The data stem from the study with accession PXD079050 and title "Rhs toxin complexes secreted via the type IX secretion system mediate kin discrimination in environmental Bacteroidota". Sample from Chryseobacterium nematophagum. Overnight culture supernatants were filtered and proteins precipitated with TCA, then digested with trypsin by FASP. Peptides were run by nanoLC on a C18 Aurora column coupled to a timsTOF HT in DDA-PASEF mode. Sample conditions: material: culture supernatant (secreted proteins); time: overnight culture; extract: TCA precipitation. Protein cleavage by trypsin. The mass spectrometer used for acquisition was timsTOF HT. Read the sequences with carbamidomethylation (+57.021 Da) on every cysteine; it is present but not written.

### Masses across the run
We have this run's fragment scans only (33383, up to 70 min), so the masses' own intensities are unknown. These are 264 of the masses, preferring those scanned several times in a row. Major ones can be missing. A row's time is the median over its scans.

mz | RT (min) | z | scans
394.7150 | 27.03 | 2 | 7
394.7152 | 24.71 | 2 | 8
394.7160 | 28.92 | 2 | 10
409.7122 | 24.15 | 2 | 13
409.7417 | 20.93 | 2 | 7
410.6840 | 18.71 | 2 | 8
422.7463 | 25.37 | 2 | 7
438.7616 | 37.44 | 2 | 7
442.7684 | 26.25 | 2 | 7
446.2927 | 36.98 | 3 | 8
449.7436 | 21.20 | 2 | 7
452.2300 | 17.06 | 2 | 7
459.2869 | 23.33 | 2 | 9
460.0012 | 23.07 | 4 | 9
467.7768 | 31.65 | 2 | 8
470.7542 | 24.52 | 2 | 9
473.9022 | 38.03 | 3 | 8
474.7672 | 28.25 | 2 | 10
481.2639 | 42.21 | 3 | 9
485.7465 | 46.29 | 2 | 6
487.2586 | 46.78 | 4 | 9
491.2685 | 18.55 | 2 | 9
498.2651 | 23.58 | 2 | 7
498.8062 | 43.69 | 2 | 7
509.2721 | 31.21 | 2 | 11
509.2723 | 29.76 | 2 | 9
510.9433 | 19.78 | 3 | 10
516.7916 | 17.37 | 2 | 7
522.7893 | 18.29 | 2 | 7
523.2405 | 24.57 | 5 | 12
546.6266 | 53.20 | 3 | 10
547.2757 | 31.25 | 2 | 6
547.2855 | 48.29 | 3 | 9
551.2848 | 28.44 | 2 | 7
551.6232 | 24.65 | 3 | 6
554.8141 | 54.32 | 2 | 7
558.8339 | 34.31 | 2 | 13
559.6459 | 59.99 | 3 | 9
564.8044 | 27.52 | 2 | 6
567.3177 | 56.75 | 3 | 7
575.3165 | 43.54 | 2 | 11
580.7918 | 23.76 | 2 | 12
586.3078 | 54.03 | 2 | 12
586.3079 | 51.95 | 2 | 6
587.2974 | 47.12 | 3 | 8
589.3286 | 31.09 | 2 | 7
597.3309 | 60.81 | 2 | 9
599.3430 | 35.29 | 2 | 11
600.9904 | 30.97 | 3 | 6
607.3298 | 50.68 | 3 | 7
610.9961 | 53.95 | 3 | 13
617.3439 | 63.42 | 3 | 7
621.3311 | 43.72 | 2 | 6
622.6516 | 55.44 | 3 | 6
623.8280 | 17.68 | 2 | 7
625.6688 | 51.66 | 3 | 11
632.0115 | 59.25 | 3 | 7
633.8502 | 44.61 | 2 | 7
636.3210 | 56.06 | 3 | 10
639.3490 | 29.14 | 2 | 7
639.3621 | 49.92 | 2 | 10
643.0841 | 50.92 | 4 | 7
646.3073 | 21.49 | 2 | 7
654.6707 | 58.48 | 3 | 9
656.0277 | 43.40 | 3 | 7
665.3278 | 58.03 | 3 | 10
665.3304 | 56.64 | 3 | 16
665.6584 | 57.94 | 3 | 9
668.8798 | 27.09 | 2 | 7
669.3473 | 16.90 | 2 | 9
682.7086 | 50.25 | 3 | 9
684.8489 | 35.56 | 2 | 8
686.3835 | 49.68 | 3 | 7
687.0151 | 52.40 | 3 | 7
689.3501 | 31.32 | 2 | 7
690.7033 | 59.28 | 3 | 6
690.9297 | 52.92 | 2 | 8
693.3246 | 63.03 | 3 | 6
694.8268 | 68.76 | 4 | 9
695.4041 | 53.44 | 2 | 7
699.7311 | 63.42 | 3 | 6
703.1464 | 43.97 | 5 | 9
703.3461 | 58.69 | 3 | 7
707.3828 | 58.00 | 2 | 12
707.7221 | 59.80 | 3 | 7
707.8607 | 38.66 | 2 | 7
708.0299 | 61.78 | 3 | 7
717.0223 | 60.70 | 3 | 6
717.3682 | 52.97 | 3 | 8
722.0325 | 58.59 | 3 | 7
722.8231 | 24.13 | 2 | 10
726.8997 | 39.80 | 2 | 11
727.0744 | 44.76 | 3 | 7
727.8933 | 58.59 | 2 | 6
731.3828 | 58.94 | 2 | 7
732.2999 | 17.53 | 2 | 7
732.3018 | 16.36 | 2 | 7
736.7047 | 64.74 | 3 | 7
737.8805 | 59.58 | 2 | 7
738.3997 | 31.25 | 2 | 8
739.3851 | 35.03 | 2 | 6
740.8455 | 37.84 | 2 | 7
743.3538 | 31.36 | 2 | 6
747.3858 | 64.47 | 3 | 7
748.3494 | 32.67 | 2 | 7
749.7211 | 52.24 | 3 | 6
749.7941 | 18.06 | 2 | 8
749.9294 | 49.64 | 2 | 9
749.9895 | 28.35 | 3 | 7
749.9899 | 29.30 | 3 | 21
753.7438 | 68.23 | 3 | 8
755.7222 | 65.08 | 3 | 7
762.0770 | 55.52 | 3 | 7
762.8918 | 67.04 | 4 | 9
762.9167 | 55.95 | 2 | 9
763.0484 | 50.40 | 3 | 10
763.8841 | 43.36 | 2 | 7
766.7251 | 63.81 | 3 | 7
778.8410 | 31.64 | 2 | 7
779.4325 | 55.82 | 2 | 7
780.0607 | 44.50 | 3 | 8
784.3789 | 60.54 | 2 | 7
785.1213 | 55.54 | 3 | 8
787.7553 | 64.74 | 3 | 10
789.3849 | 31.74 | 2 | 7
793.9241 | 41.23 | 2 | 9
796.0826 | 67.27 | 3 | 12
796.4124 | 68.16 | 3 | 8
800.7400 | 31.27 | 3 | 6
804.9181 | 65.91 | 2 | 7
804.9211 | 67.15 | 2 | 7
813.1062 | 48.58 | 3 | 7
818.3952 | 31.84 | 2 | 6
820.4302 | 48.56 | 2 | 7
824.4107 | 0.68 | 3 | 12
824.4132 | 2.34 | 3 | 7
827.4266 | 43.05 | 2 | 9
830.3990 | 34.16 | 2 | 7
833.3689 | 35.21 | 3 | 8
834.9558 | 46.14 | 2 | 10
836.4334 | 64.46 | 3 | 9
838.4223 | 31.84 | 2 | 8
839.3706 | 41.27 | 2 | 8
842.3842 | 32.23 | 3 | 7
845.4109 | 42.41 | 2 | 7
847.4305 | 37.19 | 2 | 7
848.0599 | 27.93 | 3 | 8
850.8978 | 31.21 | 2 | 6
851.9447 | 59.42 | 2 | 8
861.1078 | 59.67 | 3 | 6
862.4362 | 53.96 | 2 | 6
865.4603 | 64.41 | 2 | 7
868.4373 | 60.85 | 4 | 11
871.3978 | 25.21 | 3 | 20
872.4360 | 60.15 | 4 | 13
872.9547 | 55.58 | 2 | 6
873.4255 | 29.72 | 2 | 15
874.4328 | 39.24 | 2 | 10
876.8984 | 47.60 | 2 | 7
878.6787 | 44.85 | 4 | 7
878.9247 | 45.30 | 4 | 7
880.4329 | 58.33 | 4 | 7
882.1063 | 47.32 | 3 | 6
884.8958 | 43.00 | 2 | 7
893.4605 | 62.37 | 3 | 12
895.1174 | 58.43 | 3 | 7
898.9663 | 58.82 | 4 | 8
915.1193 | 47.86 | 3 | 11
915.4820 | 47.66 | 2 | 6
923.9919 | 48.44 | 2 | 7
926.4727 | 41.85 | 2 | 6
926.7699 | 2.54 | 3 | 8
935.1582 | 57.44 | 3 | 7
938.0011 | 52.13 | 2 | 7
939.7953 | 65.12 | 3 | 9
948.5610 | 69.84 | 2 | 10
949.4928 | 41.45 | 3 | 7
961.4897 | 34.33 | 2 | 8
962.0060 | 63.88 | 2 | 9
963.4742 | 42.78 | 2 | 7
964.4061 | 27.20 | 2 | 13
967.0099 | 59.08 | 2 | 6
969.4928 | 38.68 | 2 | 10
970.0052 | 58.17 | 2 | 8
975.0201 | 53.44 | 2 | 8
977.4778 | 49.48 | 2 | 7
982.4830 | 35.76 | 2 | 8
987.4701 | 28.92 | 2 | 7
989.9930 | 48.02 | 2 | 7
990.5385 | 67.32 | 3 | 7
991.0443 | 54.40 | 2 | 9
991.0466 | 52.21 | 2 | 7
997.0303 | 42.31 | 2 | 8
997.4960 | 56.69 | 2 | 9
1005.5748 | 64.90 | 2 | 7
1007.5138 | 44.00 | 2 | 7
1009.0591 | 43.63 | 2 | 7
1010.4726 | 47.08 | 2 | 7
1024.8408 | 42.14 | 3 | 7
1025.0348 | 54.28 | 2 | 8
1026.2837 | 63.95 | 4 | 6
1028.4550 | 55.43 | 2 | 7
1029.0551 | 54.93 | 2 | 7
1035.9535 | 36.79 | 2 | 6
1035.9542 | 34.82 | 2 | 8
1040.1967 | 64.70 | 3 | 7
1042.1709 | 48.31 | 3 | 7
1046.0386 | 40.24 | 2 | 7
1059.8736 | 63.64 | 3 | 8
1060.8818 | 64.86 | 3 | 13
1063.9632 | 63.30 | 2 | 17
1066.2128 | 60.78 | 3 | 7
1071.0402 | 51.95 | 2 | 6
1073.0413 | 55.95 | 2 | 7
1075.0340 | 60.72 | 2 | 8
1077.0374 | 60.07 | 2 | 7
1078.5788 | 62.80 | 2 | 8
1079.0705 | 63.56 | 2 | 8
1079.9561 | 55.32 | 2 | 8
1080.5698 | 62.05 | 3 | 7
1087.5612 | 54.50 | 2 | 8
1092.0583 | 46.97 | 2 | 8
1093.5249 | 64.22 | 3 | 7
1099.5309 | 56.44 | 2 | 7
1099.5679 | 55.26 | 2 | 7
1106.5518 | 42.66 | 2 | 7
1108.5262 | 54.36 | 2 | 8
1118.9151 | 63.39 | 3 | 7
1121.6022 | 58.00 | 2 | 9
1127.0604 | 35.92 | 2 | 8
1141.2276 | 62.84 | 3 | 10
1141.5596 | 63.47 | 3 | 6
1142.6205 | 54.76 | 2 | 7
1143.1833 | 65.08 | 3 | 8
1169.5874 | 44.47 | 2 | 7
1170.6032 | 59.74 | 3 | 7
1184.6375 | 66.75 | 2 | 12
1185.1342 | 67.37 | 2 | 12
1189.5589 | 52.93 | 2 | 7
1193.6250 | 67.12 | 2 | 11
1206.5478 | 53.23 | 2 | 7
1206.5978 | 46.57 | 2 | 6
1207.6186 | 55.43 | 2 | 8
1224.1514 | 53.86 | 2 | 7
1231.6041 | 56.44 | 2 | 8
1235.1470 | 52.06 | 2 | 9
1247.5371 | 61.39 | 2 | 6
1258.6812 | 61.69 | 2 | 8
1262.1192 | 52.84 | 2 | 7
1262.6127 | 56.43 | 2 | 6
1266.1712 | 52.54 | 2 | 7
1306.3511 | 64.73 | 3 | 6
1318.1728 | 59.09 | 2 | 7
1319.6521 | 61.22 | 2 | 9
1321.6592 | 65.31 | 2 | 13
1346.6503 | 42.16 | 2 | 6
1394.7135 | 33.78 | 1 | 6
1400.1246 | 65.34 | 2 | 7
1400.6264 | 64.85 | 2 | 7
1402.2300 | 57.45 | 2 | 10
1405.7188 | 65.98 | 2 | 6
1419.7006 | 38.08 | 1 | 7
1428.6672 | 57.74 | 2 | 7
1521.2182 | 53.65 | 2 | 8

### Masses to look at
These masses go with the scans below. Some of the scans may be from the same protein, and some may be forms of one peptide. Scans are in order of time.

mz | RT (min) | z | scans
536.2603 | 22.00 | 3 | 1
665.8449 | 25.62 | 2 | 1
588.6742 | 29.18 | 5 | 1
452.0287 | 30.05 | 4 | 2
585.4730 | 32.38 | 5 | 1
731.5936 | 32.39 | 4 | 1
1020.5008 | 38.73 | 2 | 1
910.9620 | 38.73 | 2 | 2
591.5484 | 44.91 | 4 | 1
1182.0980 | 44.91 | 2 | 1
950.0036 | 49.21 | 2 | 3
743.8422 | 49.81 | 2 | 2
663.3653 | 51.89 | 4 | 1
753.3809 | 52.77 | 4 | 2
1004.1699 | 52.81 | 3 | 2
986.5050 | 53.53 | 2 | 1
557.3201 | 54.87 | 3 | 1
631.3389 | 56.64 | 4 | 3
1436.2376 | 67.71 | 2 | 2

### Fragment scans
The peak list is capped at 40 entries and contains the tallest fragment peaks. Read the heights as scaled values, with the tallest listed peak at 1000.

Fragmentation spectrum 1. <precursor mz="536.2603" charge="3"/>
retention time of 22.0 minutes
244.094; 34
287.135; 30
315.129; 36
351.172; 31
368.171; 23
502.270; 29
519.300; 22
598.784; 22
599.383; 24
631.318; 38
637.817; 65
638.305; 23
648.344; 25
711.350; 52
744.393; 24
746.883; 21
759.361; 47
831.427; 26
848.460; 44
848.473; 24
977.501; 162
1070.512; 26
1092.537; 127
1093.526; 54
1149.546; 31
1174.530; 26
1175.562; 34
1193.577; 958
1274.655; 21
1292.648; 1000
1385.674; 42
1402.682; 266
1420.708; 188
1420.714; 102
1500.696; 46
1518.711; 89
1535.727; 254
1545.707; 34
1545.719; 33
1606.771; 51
Best candidate: no confident match

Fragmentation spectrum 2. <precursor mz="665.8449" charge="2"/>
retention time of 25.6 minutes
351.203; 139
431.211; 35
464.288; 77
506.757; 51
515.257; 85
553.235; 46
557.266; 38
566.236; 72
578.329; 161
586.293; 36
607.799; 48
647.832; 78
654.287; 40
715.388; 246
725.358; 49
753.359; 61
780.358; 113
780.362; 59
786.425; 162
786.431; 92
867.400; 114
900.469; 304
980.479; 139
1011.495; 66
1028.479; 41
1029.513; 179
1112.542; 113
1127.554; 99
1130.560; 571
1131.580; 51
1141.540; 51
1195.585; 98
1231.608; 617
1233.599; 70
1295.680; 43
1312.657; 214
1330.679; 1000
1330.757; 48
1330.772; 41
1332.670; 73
Best candidate: VTTENAHNIFGK, near certain
From: TatD family deoxyribonuclease (D1632_14710, A0A3M7L7U0)
Fragment ions: y3 at 351.203, b4 at 431.211, y4 at 464.288, y9^2 at 515.257, y10-17^2 at 557.266, y5 at 578.329, y11-17^2 at 607.799, y6 at 715.388, a7 at 725.358, b7 at 753.359, y7 at 786.425, b8 at 867.400, y8 at 900.469, b9 at 980.479, y9-18 at 1011.495, y9 at 1029.513, y10-18 at 1112.542, b10 at 1127.554, y10 at 1130.560, y11 at 1231.608, precursor at 1330.679

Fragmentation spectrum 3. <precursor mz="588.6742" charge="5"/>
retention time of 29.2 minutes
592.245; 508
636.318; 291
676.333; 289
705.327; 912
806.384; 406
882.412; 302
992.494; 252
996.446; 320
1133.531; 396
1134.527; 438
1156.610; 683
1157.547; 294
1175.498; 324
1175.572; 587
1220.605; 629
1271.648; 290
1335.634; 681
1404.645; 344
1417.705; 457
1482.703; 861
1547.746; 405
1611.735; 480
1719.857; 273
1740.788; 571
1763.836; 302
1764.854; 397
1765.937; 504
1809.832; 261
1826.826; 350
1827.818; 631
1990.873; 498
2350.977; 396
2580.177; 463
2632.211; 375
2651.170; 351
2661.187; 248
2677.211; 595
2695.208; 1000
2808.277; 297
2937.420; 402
Best candidate: MIDTHTHLYSEEFDEDRKEM(ox)IQR, very likely
From: TatD family deoxyribonuclease (D1632_14710, A0A3M7L7U0)
Fragment ions: y12^2 at 806.384, y9-64 at 1156.610, y9 at 1220.605, y10 at 1335.634, y22^2 at 1404.645, y11 at 1482.703, y12-64 at 1547.746, y12 at 1611.735, y13 at 1740.788, y14 at 1827.818, y15 at 1990.873, y20 at 2580.177, y21-18 at 2677.211, y21 at 2695.208, y22 at 2808.277

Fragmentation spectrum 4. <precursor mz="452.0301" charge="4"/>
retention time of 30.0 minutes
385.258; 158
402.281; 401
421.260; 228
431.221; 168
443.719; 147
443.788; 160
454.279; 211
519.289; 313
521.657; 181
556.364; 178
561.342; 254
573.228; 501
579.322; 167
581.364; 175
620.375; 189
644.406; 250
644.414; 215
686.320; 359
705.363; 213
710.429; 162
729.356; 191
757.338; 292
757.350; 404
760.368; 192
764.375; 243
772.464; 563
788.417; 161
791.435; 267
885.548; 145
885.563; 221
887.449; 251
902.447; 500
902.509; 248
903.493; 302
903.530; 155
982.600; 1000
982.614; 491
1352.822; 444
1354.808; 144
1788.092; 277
Best candidate: KNPIIEKPIQEIVKR, near certain
From: Insulinase family protein (D1631_14910, A0A3M7THY2)
Fragment ions: y3-17 at 385.258, y3 at 402.281, y13^3 at 521.657, internal PIIEK at 581.364, y10^2 at 620.375, y5 at 644.406, y6 at 772.464, y7 at 885.548, b8-17 at 903.530, y8 at 982.600, y11 at 1352.822

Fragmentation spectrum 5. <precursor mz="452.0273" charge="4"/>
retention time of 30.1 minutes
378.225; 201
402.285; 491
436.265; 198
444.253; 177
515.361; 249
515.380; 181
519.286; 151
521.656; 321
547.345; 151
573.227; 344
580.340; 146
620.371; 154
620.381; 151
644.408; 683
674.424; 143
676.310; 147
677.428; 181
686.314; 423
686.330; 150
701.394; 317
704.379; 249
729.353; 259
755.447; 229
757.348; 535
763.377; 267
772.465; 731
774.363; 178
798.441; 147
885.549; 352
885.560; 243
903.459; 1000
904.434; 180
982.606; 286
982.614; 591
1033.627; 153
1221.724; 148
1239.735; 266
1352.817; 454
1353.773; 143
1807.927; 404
The same precursor as scan 4 and at about the same time. The peaks in common include that scan's y3, y5, y6, y7, y8, y10^2, y11 and y13^3.
Best candidate: KNPIIEKPIQEIVKR, very likely
From: Insulinase family protein (D1631_14910, A0A3M7THY2)
Fragment ions: y6-17^2 at 378.225, y3 at 402.285, y4 at 515.361, y13^3 at 521.656, y9-17^2 at 547.345, y10^2 at 620.371, y5 at 644.408, y6-17 at 755.447, y6 at 772.465, y7 at 885.549, y8 at 982.606, b9 at 1033.627, y10-18 at 1221.724, y10 at 1239.735, y11 at 1352.817

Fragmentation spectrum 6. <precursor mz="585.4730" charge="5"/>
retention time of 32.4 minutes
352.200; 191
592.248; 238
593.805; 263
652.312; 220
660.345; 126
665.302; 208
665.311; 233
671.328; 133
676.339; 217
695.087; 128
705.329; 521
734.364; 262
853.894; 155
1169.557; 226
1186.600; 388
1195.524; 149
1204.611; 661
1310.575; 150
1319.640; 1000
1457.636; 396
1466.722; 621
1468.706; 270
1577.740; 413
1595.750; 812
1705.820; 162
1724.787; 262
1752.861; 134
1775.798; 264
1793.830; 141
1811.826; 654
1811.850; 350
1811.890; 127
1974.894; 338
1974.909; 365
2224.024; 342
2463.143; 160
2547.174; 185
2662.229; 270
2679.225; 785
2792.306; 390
Compared with scan 3, the neutral mass is about 16.01 Da lighter. Moved by the same mass: scan 3's y9 to 1204.611, y10 to 1319.640, y11 to 1466.722, y12 to 1595.750, y13 to 1724.787.
Best candidate: MIDTHTHLYSEEFDEDRKEMIQR, near certain
From: TatD family deoxyribonuclease (D1632_14710, A0A3M7L7U0)
Fragment ions: internal THL at 352.200, y9-18^2 at 593.805, y5 at 676.339, y13-18^2 at 853.894, y9-18 at 1186.600, y9 at 1204.611, b11-18 at 1310.575, y10 at 1319.640, b12 at 1457.636, y11 at 1466.722, y12-18 at 1577.740, y12 at 1595.750, y13 at 1724.787, y14-18 at 1793.830, y14 at 1811.826, y15 at 1974.894, y19 at 2463.143, y20-17 at 2547.174, y21 at 2679.225, y22 at 2792.306

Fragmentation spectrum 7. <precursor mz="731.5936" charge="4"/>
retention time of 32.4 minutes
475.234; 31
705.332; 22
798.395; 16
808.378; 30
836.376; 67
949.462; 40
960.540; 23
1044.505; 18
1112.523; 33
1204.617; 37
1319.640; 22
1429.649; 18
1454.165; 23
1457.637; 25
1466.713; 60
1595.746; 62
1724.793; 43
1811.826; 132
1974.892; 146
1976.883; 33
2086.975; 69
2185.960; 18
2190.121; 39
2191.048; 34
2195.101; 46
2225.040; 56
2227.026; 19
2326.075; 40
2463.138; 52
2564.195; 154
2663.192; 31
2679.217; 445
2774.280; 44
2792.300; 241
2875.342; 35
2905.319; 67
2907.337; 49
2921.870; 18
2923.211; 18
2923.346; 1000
Same neutral mass as scan 6, at another charge and at about the same time. Recurring here: that scan's y11, y12, y13, y14, y15, y19, y21 and y22.
Best candidate: MIDTHTHLYSEEFDEDRKEMIQR, near certain
From: TatD family deoxyribonuclease (D1632_14710, A0A3M7L7U0)
Fragment ions: b8^2 at 475.234, a7 at 808.378, b7 at 836.376, b8 at 949.462, y7 at 960.540, y16^2 at 1044.505, b9 at 1112.523, y9 at 1204.617, y10 at 1319.640, a12 at 1429.649, b12 at 1457.637, y11 at 1466.713, y12 at 1595.746, y13 at 1724.793, y14 at 1811.826, y15 at 1974.892, y17 at 2225.040, y18 at 2326.075, y19 at 2463.138, y20 at 2564.195, y21 at 2679.217, y22-18 at 2774.280, y22 at 2792.300, precursor at 2923.346

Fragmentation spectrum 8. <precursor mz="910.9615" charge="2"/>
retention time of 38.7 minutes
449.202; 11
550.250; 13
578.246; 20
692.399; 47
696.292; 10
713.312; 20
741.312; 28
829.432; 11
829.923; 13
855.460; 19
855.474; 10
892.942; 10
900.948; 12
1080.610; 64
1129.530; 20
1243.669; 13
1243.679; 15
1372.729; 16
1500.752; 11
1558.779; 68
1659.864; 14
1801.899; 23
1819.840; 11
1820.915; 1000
Best candidate: YVGEEYPKYPSTLFK, near certain
From: GAPS4 PD-(D/E)XK nuclease domain-containing protein (D1632_05490, A0A3M7LCG1)
Fragment ions: b4 at 449.202, a5 at 550.250, b5 at 578.246, y6 at 692.399, a6 at 713.312, b6 at 741.312, y14^2 at 829.432, y7 at 855.460, y9 at 1080.610, b9 at 1129.530, y10 at 1243.669, y11 at 1372.729, y13 at 1558.779, precursor at 1820.915

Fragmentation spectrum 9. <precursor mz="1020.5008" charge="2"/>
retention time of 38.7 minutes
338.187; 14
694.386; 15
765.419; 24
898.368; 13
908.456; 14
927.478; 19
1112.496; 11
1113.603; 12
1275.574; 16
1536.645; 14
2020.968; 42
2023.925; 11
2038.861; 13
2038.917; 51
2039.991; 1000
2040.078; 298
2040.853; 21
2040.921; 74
Best candidate: SHIKDLAYTIECFNNSK, very likely
From: GAPS4 PD-(D/E)XK nuclease domain-containing protein (D1632_05490, A0A3M7LCG1)
Fragment ions: b3 at 338.187, b6 at 694.386, b7 at 765.419, y7 at 898.368, y15^2 at 908.456, y9 at 1112.496, y10 at 1275.574, precursor at 2039.991

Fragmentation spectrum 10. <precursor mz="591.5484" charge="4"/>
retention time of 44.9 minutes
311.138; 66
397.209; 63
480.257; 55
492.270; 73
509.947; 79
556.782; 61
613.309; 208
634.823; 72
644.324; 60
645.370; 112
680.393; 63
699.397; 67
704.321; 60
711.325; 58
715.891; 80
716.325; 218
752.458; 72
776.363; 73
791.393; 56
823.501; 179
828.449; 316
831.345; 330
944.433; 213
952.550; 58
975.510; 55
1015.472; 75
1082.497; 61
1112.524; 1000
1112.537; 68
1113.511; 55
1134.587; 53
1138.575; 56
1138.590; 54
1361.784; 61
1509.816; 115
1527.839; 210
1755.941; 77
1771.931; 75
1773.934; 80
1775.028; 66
Best candidate: ALDKGITEFYLPAIDSESHEK, very likely
From: TatD family deoxyribonuclease (D1632_14710, A0A3M7L7U0)
Fragment ions: internal FY at 311.138, internal PAID at 397.209, y11^2 at 613.309, b7 at 699.397, y6 at 716.325, b8 at 828.449, y7 at 831.345, y8 at 944.433, b9 at 975.510, y9 at 1015.472, y10 at 1112.524, b10 at 1138.575

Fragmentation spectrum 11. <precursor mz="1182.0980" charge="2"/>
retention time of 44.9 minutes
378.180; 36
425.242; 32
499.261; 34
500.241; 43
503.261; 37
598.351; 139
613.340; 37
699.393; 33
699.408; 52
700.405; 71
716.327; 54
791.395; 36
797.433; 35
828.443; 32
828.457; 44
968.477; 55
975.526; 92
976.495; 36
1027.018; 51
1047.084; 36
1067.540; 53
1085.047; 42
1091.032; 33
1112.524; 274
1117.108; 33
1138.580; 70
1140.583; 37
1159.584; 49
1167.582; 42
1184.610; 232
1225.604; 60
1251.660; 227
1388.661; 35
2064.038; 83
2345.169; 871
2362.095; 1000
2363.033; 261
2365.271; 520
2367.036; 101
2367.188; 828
Same neutral mass as scan 10, in a different charge state and at about the same time. Shared peaks include that scan's b7, b8, b9, b10, y6 and y10.
Best candidate: ALDKGITEFYLPAIDSESHEK, near certain
From: TatD family deoxyribonuclease (D1632_14710, A0A3M7L7U0)
Fragment ions: y4 at 500.241, b6 at 598.351, b7 at 699.408, y6 at 716.327, b8 at 828.443, y17^2 at 968.477, b9 at 975.526, y10 at 1112.524, b10 at 1138.580, y11 at 1225.604, b11 at 1251.660, y12 at 1388.661, y18 at 2064.038

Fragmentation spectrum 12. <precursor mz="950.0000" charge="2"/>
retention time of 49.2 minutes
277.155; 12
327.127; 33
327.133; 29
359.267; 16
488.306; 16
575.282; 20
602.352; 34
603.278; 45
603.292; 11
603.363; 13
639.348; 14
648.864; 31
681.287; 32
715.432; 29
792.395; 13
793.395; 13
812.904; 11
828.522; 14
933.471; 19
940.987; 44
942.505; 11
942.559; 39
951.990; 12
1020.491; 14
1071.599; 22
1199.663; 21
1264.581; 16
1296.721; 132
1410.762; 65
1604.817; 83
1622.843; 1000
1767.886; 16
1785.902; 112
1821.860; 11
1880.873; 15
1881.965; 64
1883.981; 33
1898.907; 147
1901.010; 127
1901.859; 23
Best candidate: IYPDNPQENLINEVIK, near certain
From: Threonylcarbamoyl-AMP synthase (D1631_12035, A0A3M7TIX2)
Fragment ions: b2 at 277.155, internal PDN at 327.133, y3 at 359.267, y4 at 488.306, a5 at 575.282, y5 at 602.352, b5 at 603.278, y11^2 at 648.864, internal PDNPQE at 681.287, y6 at 715.432, y7 at 828.522, precursor-18^2 at 940.987, y8 at 942.559, y9 at 1071.599, y10 at 1199.663, y11 at 1296.721, y12 at 1410.762, y14-18 at 1604.817, y14 at 1622.843, y15-18 at 1767.886, y15 at 1785.902

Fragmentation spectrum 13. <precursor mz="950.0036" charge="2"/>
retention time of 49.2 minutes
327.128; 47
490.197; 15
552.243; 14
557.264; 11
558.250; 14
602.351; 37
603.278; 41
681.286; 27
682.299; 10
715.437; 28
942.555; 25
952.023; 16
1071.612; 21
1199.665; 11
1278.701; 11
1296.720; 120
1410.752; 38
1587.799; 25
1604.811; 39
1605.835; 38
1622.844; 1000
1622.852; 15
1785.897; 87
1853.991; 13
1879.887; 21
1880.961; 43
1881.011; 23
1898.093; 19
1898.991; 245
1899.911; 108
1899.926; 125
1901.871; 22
Same precursor as scan 12 and at about the same time. Recurring here: that scan's y6, y8, y9, y10, y11, y12, y14 and y15.
Best candidate: IYPDNPQENLINEVIK, near certain
From: Threonylcarbamoyl-AMP synthase (D1631_12035, A0A3M7TIX2)
Fragment ions: internal PDN at 327.128, internal YPDN at 490.197, internal PDNPQ at 552.243, y5 at 602.351, b5 at 603.278, internal PDNPQE at 681.286, y6 at 715.437, y8 at 942.555, y9 at 1071.612, y10 at 1199.665, y11-18 at 1278.701, y11 at 1296.720, y12 at 1410.752, y14-18 at 1604.811, y14-17 at 1605.835, y14 at 1622.844, y15 at 1785.897, precursor at 1898.991

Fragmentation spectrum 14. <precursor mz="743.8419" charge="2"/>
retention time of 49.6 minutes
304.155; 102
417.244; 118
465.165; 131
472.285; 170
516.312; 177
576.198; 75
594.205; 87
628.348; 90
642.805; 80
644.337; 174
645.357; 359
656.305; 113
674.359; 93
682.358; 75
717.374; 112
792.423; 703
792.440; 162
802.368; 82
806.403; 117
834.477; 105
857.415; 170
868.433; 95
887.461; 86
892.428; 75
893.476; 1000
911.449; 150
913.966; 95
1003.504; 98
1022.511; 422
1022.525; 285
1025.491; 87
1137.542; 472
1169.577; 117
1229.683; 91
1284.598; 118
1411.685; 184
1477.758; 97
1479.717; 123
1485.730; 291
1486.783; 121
Best candidate: DSFDETFEVLER, near certain
From: TatD family deoxyribonuclease (D1632_14710, A0A3M7L7U0)
Fragment ions: y3 at 417.244, b4 at 465.165, y4 at 516.312, b5-18 at 576.198, b5 at 594.205, y10^2 at 642.805, y5 at 645.357, y6 at 792.423, y7 at 893.476, y8 at 1022.511, y9 at 1137.542, y10 at 1284.598

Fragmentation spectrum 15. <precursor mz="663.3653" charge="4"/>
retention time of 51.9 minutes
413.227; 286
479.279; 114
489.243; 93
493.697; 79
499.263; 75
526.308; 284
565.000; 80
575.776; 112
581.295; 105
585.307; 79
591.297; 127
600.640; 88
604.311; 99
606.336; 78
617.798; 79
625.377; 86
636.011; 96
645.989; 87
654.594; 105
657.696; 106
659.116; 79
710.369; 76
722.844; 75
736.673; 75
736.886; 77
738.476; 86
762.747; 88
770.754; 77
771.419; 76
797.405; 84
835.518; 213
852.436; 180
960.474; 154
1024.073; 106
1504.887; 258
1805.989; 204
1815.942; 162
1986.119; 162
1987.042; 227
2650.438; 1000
Best candidate: KAFEQQIDWAIEKDLPIVIHTR, very likely
From: TatD family deoxyribonuclease (D1632_14710, A0A3M7L7U0)
Fragment ions: y3 at 413.227, y4 at 526.308, b5 at 604.311, y5 at 625.377, precursor-17^4 at 659.116, y6 at 738.476, y7 at 835.518, b8 at 960.474, y17^2 at 1024.073, y13 at 1504.887, y15 at 1805.989, b15 at 1815.942, precursor at 2650.438

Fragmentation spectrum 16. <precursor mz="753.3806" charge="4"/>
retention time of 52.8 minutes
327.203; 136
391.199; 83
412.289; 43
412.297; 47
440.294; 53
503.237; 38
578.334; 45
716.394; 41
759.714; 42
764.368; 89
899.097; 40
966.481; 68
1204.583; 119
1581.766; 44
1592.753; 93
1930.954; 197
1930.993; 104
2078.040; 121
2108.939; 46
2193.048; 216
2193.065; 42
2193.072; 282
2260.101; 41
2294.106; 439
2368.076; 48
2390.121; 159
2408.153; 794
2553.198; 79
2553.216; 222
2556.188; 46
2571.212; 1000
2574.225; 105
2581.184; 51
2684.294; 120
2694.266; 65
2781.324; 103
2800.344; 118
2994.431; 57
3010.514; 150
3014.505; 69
Best candidate: LVNIYNTDFSEIDRVTTENAHNIFGK, very likely
From: TatD family deoxyribonuclease (D1632_14710, A0A3M7L7U0)
Fragment ions: b3 at 327.203, internal NIY at 391.199, b4 at 440.294, y5 at 578.334, y25^3 at 966.481, y21^2 at 1204.583, y17 at 1930.954, y18 at 2078.040, y19 at 2193.065, y20 at 2294.106, y21-18 at 2390.121, y21 at 2408.153, y22-18 at 2553.198, y22 at 2571.212, y23 at 2684.294, y24-17 at 2781.324, precursor at 3010.514

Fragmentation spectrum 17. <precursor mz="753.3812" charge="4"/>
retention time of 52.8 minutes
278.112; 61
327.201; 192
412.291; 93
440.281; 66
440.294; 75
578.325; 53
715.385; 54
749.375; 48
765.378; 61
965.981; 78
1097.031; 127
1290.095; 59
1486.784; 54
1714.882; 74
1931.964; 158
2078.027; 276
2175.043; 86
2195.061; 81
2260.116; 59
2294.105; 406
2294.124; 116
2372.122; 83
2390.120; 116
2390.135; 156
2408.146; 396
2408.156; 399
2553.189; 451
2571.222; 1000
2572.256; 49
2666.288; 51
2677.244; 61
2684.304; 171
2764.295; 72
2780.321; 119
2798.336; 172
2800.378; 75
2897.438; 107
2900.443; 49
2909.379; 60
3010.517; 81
The same precursor as scan 16 and at about the same time. Shared peaks include that scan's b3, y5, y18, y20, y21, y22 and y23.
Best candidate: LVNIYNTDFSEIDRVTTENAHNIFGK, near certain
From: TatD family deoxyribonuclease (D1632_14710, A0A3M7L7U0)
Fragment ions: internal YN at 278.112, b3 at 327.201, a4 at 412.291, b4 at 440.281, y5 at 578.325, y6 at 715.385, y20^3 at 765.378, y17^2 at 965.981, y19^2 at 1097.031, y13 at 1486.784, y15 at 1714.882, y18 at 2078.027, y19-18 at 2175.043, y20 at 2294.105, y21-18 at 2390.135, y21 at 2408.146, y22-18 at 2553.189, y22 at 2571.222, y23-18 at 2666.288, y23 at 2684.304, y24-18 at 2780.321, y24 at 2798.336, y25 at 2897.438

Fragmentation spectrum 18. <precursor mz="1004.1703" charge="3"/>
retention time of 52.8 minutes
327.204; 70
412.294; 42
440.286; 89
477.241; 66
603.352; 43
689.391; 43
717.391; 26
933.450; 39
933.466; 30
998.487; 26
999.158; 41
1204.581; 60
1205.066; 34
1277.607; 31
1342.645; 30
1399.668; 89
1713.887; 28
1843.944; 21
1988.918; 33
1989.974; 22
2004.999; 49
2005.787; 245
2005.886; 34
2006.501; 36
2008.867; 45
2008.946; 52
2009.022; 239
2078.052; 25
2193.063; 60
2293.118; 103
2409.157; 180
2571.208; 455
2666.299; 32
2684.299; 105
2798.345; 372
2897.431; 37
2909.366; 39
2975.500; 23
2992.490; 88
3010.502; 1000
Same neutral mass as scan 16, at another charge and at about the same time. Recurring here: scan 16's b3, b4, y18, y19, y21^2, y22 and y23.
Best candidate: LVNIYNTDFSEIDRVTTENAHNIFGK, very likely
From: TatD family deoxyribonuclease (D1632_14710, A0A3M7L7U0)
Fragment ions: b3 at 327.204, a4 at 412.294, b4 at 440.286, b5 at 603.352, b6 at 717.391, y24^3 at 933.450, b8 at 933.466, precursor-17^3 at 998.487, y21^2 at 1204.581, y22-17^2 at 1277.607, y23^2 at 1342.645, y24^2 at 1399.668, y16 at 1843.944, y18 at 2078.052, y19 at 2193.063, y22 at 2571.208, y23-18 at 2666.299, y23 at 2684.299, y24 at 2798.345, y25 at 2897.431, precursor at 3010.502

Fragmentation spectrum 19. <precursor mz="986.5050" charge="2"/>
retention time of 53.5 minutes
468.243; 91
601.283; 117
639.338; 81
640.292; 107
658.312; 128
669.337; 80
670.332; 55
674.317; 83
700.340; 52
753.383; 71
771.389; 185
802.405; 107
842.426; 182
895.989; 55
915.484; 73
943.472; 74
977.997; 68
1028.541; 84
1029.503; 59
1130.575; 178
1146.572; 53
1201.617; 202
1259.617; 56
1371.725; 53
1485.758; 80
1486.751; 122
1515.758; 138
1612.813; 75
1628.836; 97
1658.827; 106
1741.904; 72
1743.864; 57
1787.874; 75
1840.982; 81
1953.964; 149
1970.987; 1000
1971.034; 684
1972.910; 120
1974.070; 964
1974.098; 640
Best candidate: ALETADGLATNLYDTYIK, near certain
From: Insulinase family protein (D1631_14910, A0A3M7THY2)
Fragment ions: b5-18 at 468.243, b6 at 601.283, y5 at 639.338, b7-18 at 640.292, b7 at 658.312, b8-18 at 753.383, b8 at 771.389, y6 at 802.405, b9 at 842.426, y7 at 915.484, b10 at 943.472, precursor-17^2 at 977.997, y9 at 1130.575, y10 at 1201.617, y12 at 1371.725, y13 at 1486.751, y15 at 1658.827, y16 at 1787.874

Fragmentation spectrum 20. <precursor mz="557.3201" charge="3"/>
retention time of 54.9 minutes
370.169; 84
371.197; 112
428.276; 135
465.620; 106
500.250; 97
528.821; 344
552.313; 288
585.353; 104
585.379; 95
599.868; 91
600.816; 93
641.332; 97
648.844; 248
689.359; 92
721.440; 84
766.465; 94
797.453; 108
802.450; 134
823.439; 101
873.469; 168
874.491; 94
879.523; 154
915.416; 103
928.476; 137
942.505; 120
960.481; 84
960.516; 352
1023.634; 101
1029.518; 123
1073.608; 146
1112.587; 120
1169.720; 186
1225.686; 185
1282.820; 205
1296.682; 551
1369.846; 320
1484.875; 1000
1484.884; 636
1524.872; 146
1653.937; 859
Best candidate: LLLEQISALYELHK, very likely
From: Insulinase family protein (D1631_14910, A0A3M7THY2)
Fragment ions: y5 at 689.359, y6 at 802.450, y7 at 873.469, y8-18 at 942.505, y8 at 960.516, y9 at 1073.608

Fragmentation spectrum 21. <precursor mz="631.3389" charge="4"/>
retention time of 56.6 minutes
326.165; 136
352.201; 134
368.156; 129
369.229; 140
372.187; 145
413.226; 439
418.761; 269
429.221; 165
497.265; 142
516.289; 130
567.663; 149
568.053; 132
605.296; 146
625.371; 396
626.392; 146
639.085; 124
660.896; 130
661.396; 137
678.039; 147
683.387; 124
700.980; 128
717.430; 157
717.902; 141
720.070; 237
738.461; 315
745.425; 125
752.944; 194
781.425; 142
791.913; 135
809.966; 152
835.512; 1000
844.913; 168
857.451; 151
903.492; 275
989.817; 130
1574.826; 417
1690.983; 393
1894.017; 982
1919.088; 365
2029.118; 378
Against scan 15, the neutral mass is about 128.11 Da lighter. The peaks in common include scan 15's y3, y5, y6 and y7.
Best candidate: AFEQQIDWAIEKDLPIVIHTR, near certain
From: TatD family deoxyribonuclease (D1632_14710, A0A3M7L7U0)
Fragment ions: internal IHT at 352.201, y3 at 413.226, y5 at 625.371, y11^2 at 660.896, y11^2 13C at 661.396, y12^2 at 717.430, y6 at 738.461, y13^2 at 752.944, y7 at 835.512, y15^2 at 903.492, y14 at 1690.983, y16 at 1919.088, y17-18 at 2029.118

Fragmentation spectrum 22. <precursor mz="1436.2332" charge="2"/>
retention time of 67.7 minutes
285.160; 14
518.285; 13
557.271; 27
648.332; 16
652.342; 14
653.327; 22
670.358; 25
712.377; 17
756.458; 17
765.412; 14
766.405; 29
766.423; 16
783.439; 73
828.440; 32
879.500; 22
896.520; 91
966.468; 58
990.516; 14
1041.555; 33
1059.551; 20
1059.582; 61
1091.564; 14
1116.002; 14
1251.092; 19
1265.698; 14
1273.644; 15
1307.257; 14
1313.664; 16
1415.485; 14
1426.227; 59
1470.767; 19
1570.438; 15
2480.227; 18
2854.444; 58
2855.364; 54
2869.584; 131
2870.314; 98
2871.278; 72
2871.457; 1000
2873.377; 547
Best candidate: TLNNGGLIIYPSDTVYALGCNIFDIK, very likely
From: Threonylcarbamoyl-AMP synthase (D1631_12035, A0A3M7TIX2)
Fragment ions: b6 at 557.271, b7-18 at 652.342, b7-17 at 653.327, b7 at 670.358, b8-17 at 766.405, b8 at 783.439, b9-17 at 879.500, b9 at 896.520, y8 at 966.468, b10 at 1059.582, y11 at 1313.664, b23-17 at 2480.227, precursor at 2871.457

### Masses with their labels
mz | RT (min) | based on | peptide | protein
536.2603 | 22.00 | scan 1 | no label | -
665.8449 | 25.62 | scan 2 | VTTENAHNIFGK | TatD family deoxyribonuclease (A0A3M7L7U0)
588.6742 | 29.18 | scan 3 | MIDTHTHLYSEEFDEDRKEM(ox)IQR | TatD family deoxyribonuclease (A0A3M7L7U0)
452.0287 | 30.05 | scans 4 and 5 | KNPIIEKPIQEIVKR | Insulinase family protein (A0A3M7THY2)
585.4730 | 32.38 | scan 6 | MIDTHTHLYSEEFDEDRKEMIQR | TatD family deoxyribonuclease (A0A3M7L7U0)
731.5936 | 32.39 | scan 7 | MIDTHTHLYSEEFDEDRKEMIQR | TatD family deoxyribonuclease (A0A3M7L7U0)
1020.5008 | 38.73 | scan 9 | SHIKDLAYTIECFNNSK | GAPS4 PD-(D/E)XK nuclease domain-containing protein (A0A3M7LCG1)
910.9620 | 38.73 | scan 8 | YVGEEYPKYPSTLFK | GAPS4 PD-(D/E)XK nuclease domain-containing protein (A0A3M7LCG1)
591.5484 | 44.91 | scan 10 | ALDKGITEFYLPAIDSESHEK | TatD family deoxyribonuclease (A0A3M7L7U0)
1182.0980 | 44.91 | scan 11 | ALDKGITEFYLPAIDSESHEK | TatD family deoxyribonuclease (A0A3M7L7U0)
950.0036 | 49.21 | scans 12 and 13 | IYPDNPQENLINEVIK | Threonylcarbamoyl-AMP synthase (A0A3M7TIX2)
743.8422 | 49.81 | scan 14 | DSFDETFEVLER | TatD family deoxyribonuclease (A0A3M7L7U0)
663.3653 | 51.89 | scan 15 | KAFEQQIDWAIEKDLPIVIHTR | TatD family deoxyribonuclease (A0A3M7L7U0)
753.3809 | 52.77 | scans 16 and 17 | LVNIYNTDFSEIDRVTTENAHNIFGK | TatD family deoxyribonuclease (A0A3M7L7U0)
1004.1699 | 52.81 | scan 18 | LVNIYNTDFSEIDRVTTENAHNIFGK | TatD family deoxyribonuclease (A0A3M7L7U0)
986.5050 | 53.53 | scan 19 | ALETADGLATNLYDTYIK | Insulinase family protein (A0A3M7THY2)
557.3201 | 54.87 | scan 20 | LLLEQISALYELHK | Insulinase family protein (A0A3M7THY2)
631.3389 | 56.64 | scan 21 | AFEQQIDWAIEKDLPIVIHTR | TatD family deoxyribonuclease (A0A3M7L7U0)
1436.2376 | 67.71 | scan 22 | TLNNGGLIIYPSDTVYALGCNIFDIK | Threonylcarbamoyl-AMP synthase (A0A3M7TIX2)

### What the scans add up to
- Scans 2, 3, 6, 7, 10, 11, 14, 15, 16, 17, 18 and 21: 7 peptides of TatD family deoxyribonuclease (D1632_14710, A0A3M7L7U0). These scans cover residues 1-44, 110-143 and 229-254 of its 257 residues.
- Scans 4, 5, 19 and 20: 3 peptides of Insulinase family protein (D1631_14910, A0A3M7THY2). These scans cover residues 96-109, 292-306 and 425-442 of its 955 residues.
- Scans 8 and 9: 2 peptides of GAPS4 PD-(D/E)XK nuclease domain-containing protein (D1632_05490, A0A3M7LCG1). These scans cover residues 81-112 of its 312 residues.
- Scans 12, 13 and 22: 2 peptides of Threonylcarbamoyl-AMP synthase (D1631_12035, A0A3M7TIX2). These scans cover residues 7-48 of its 203 residues.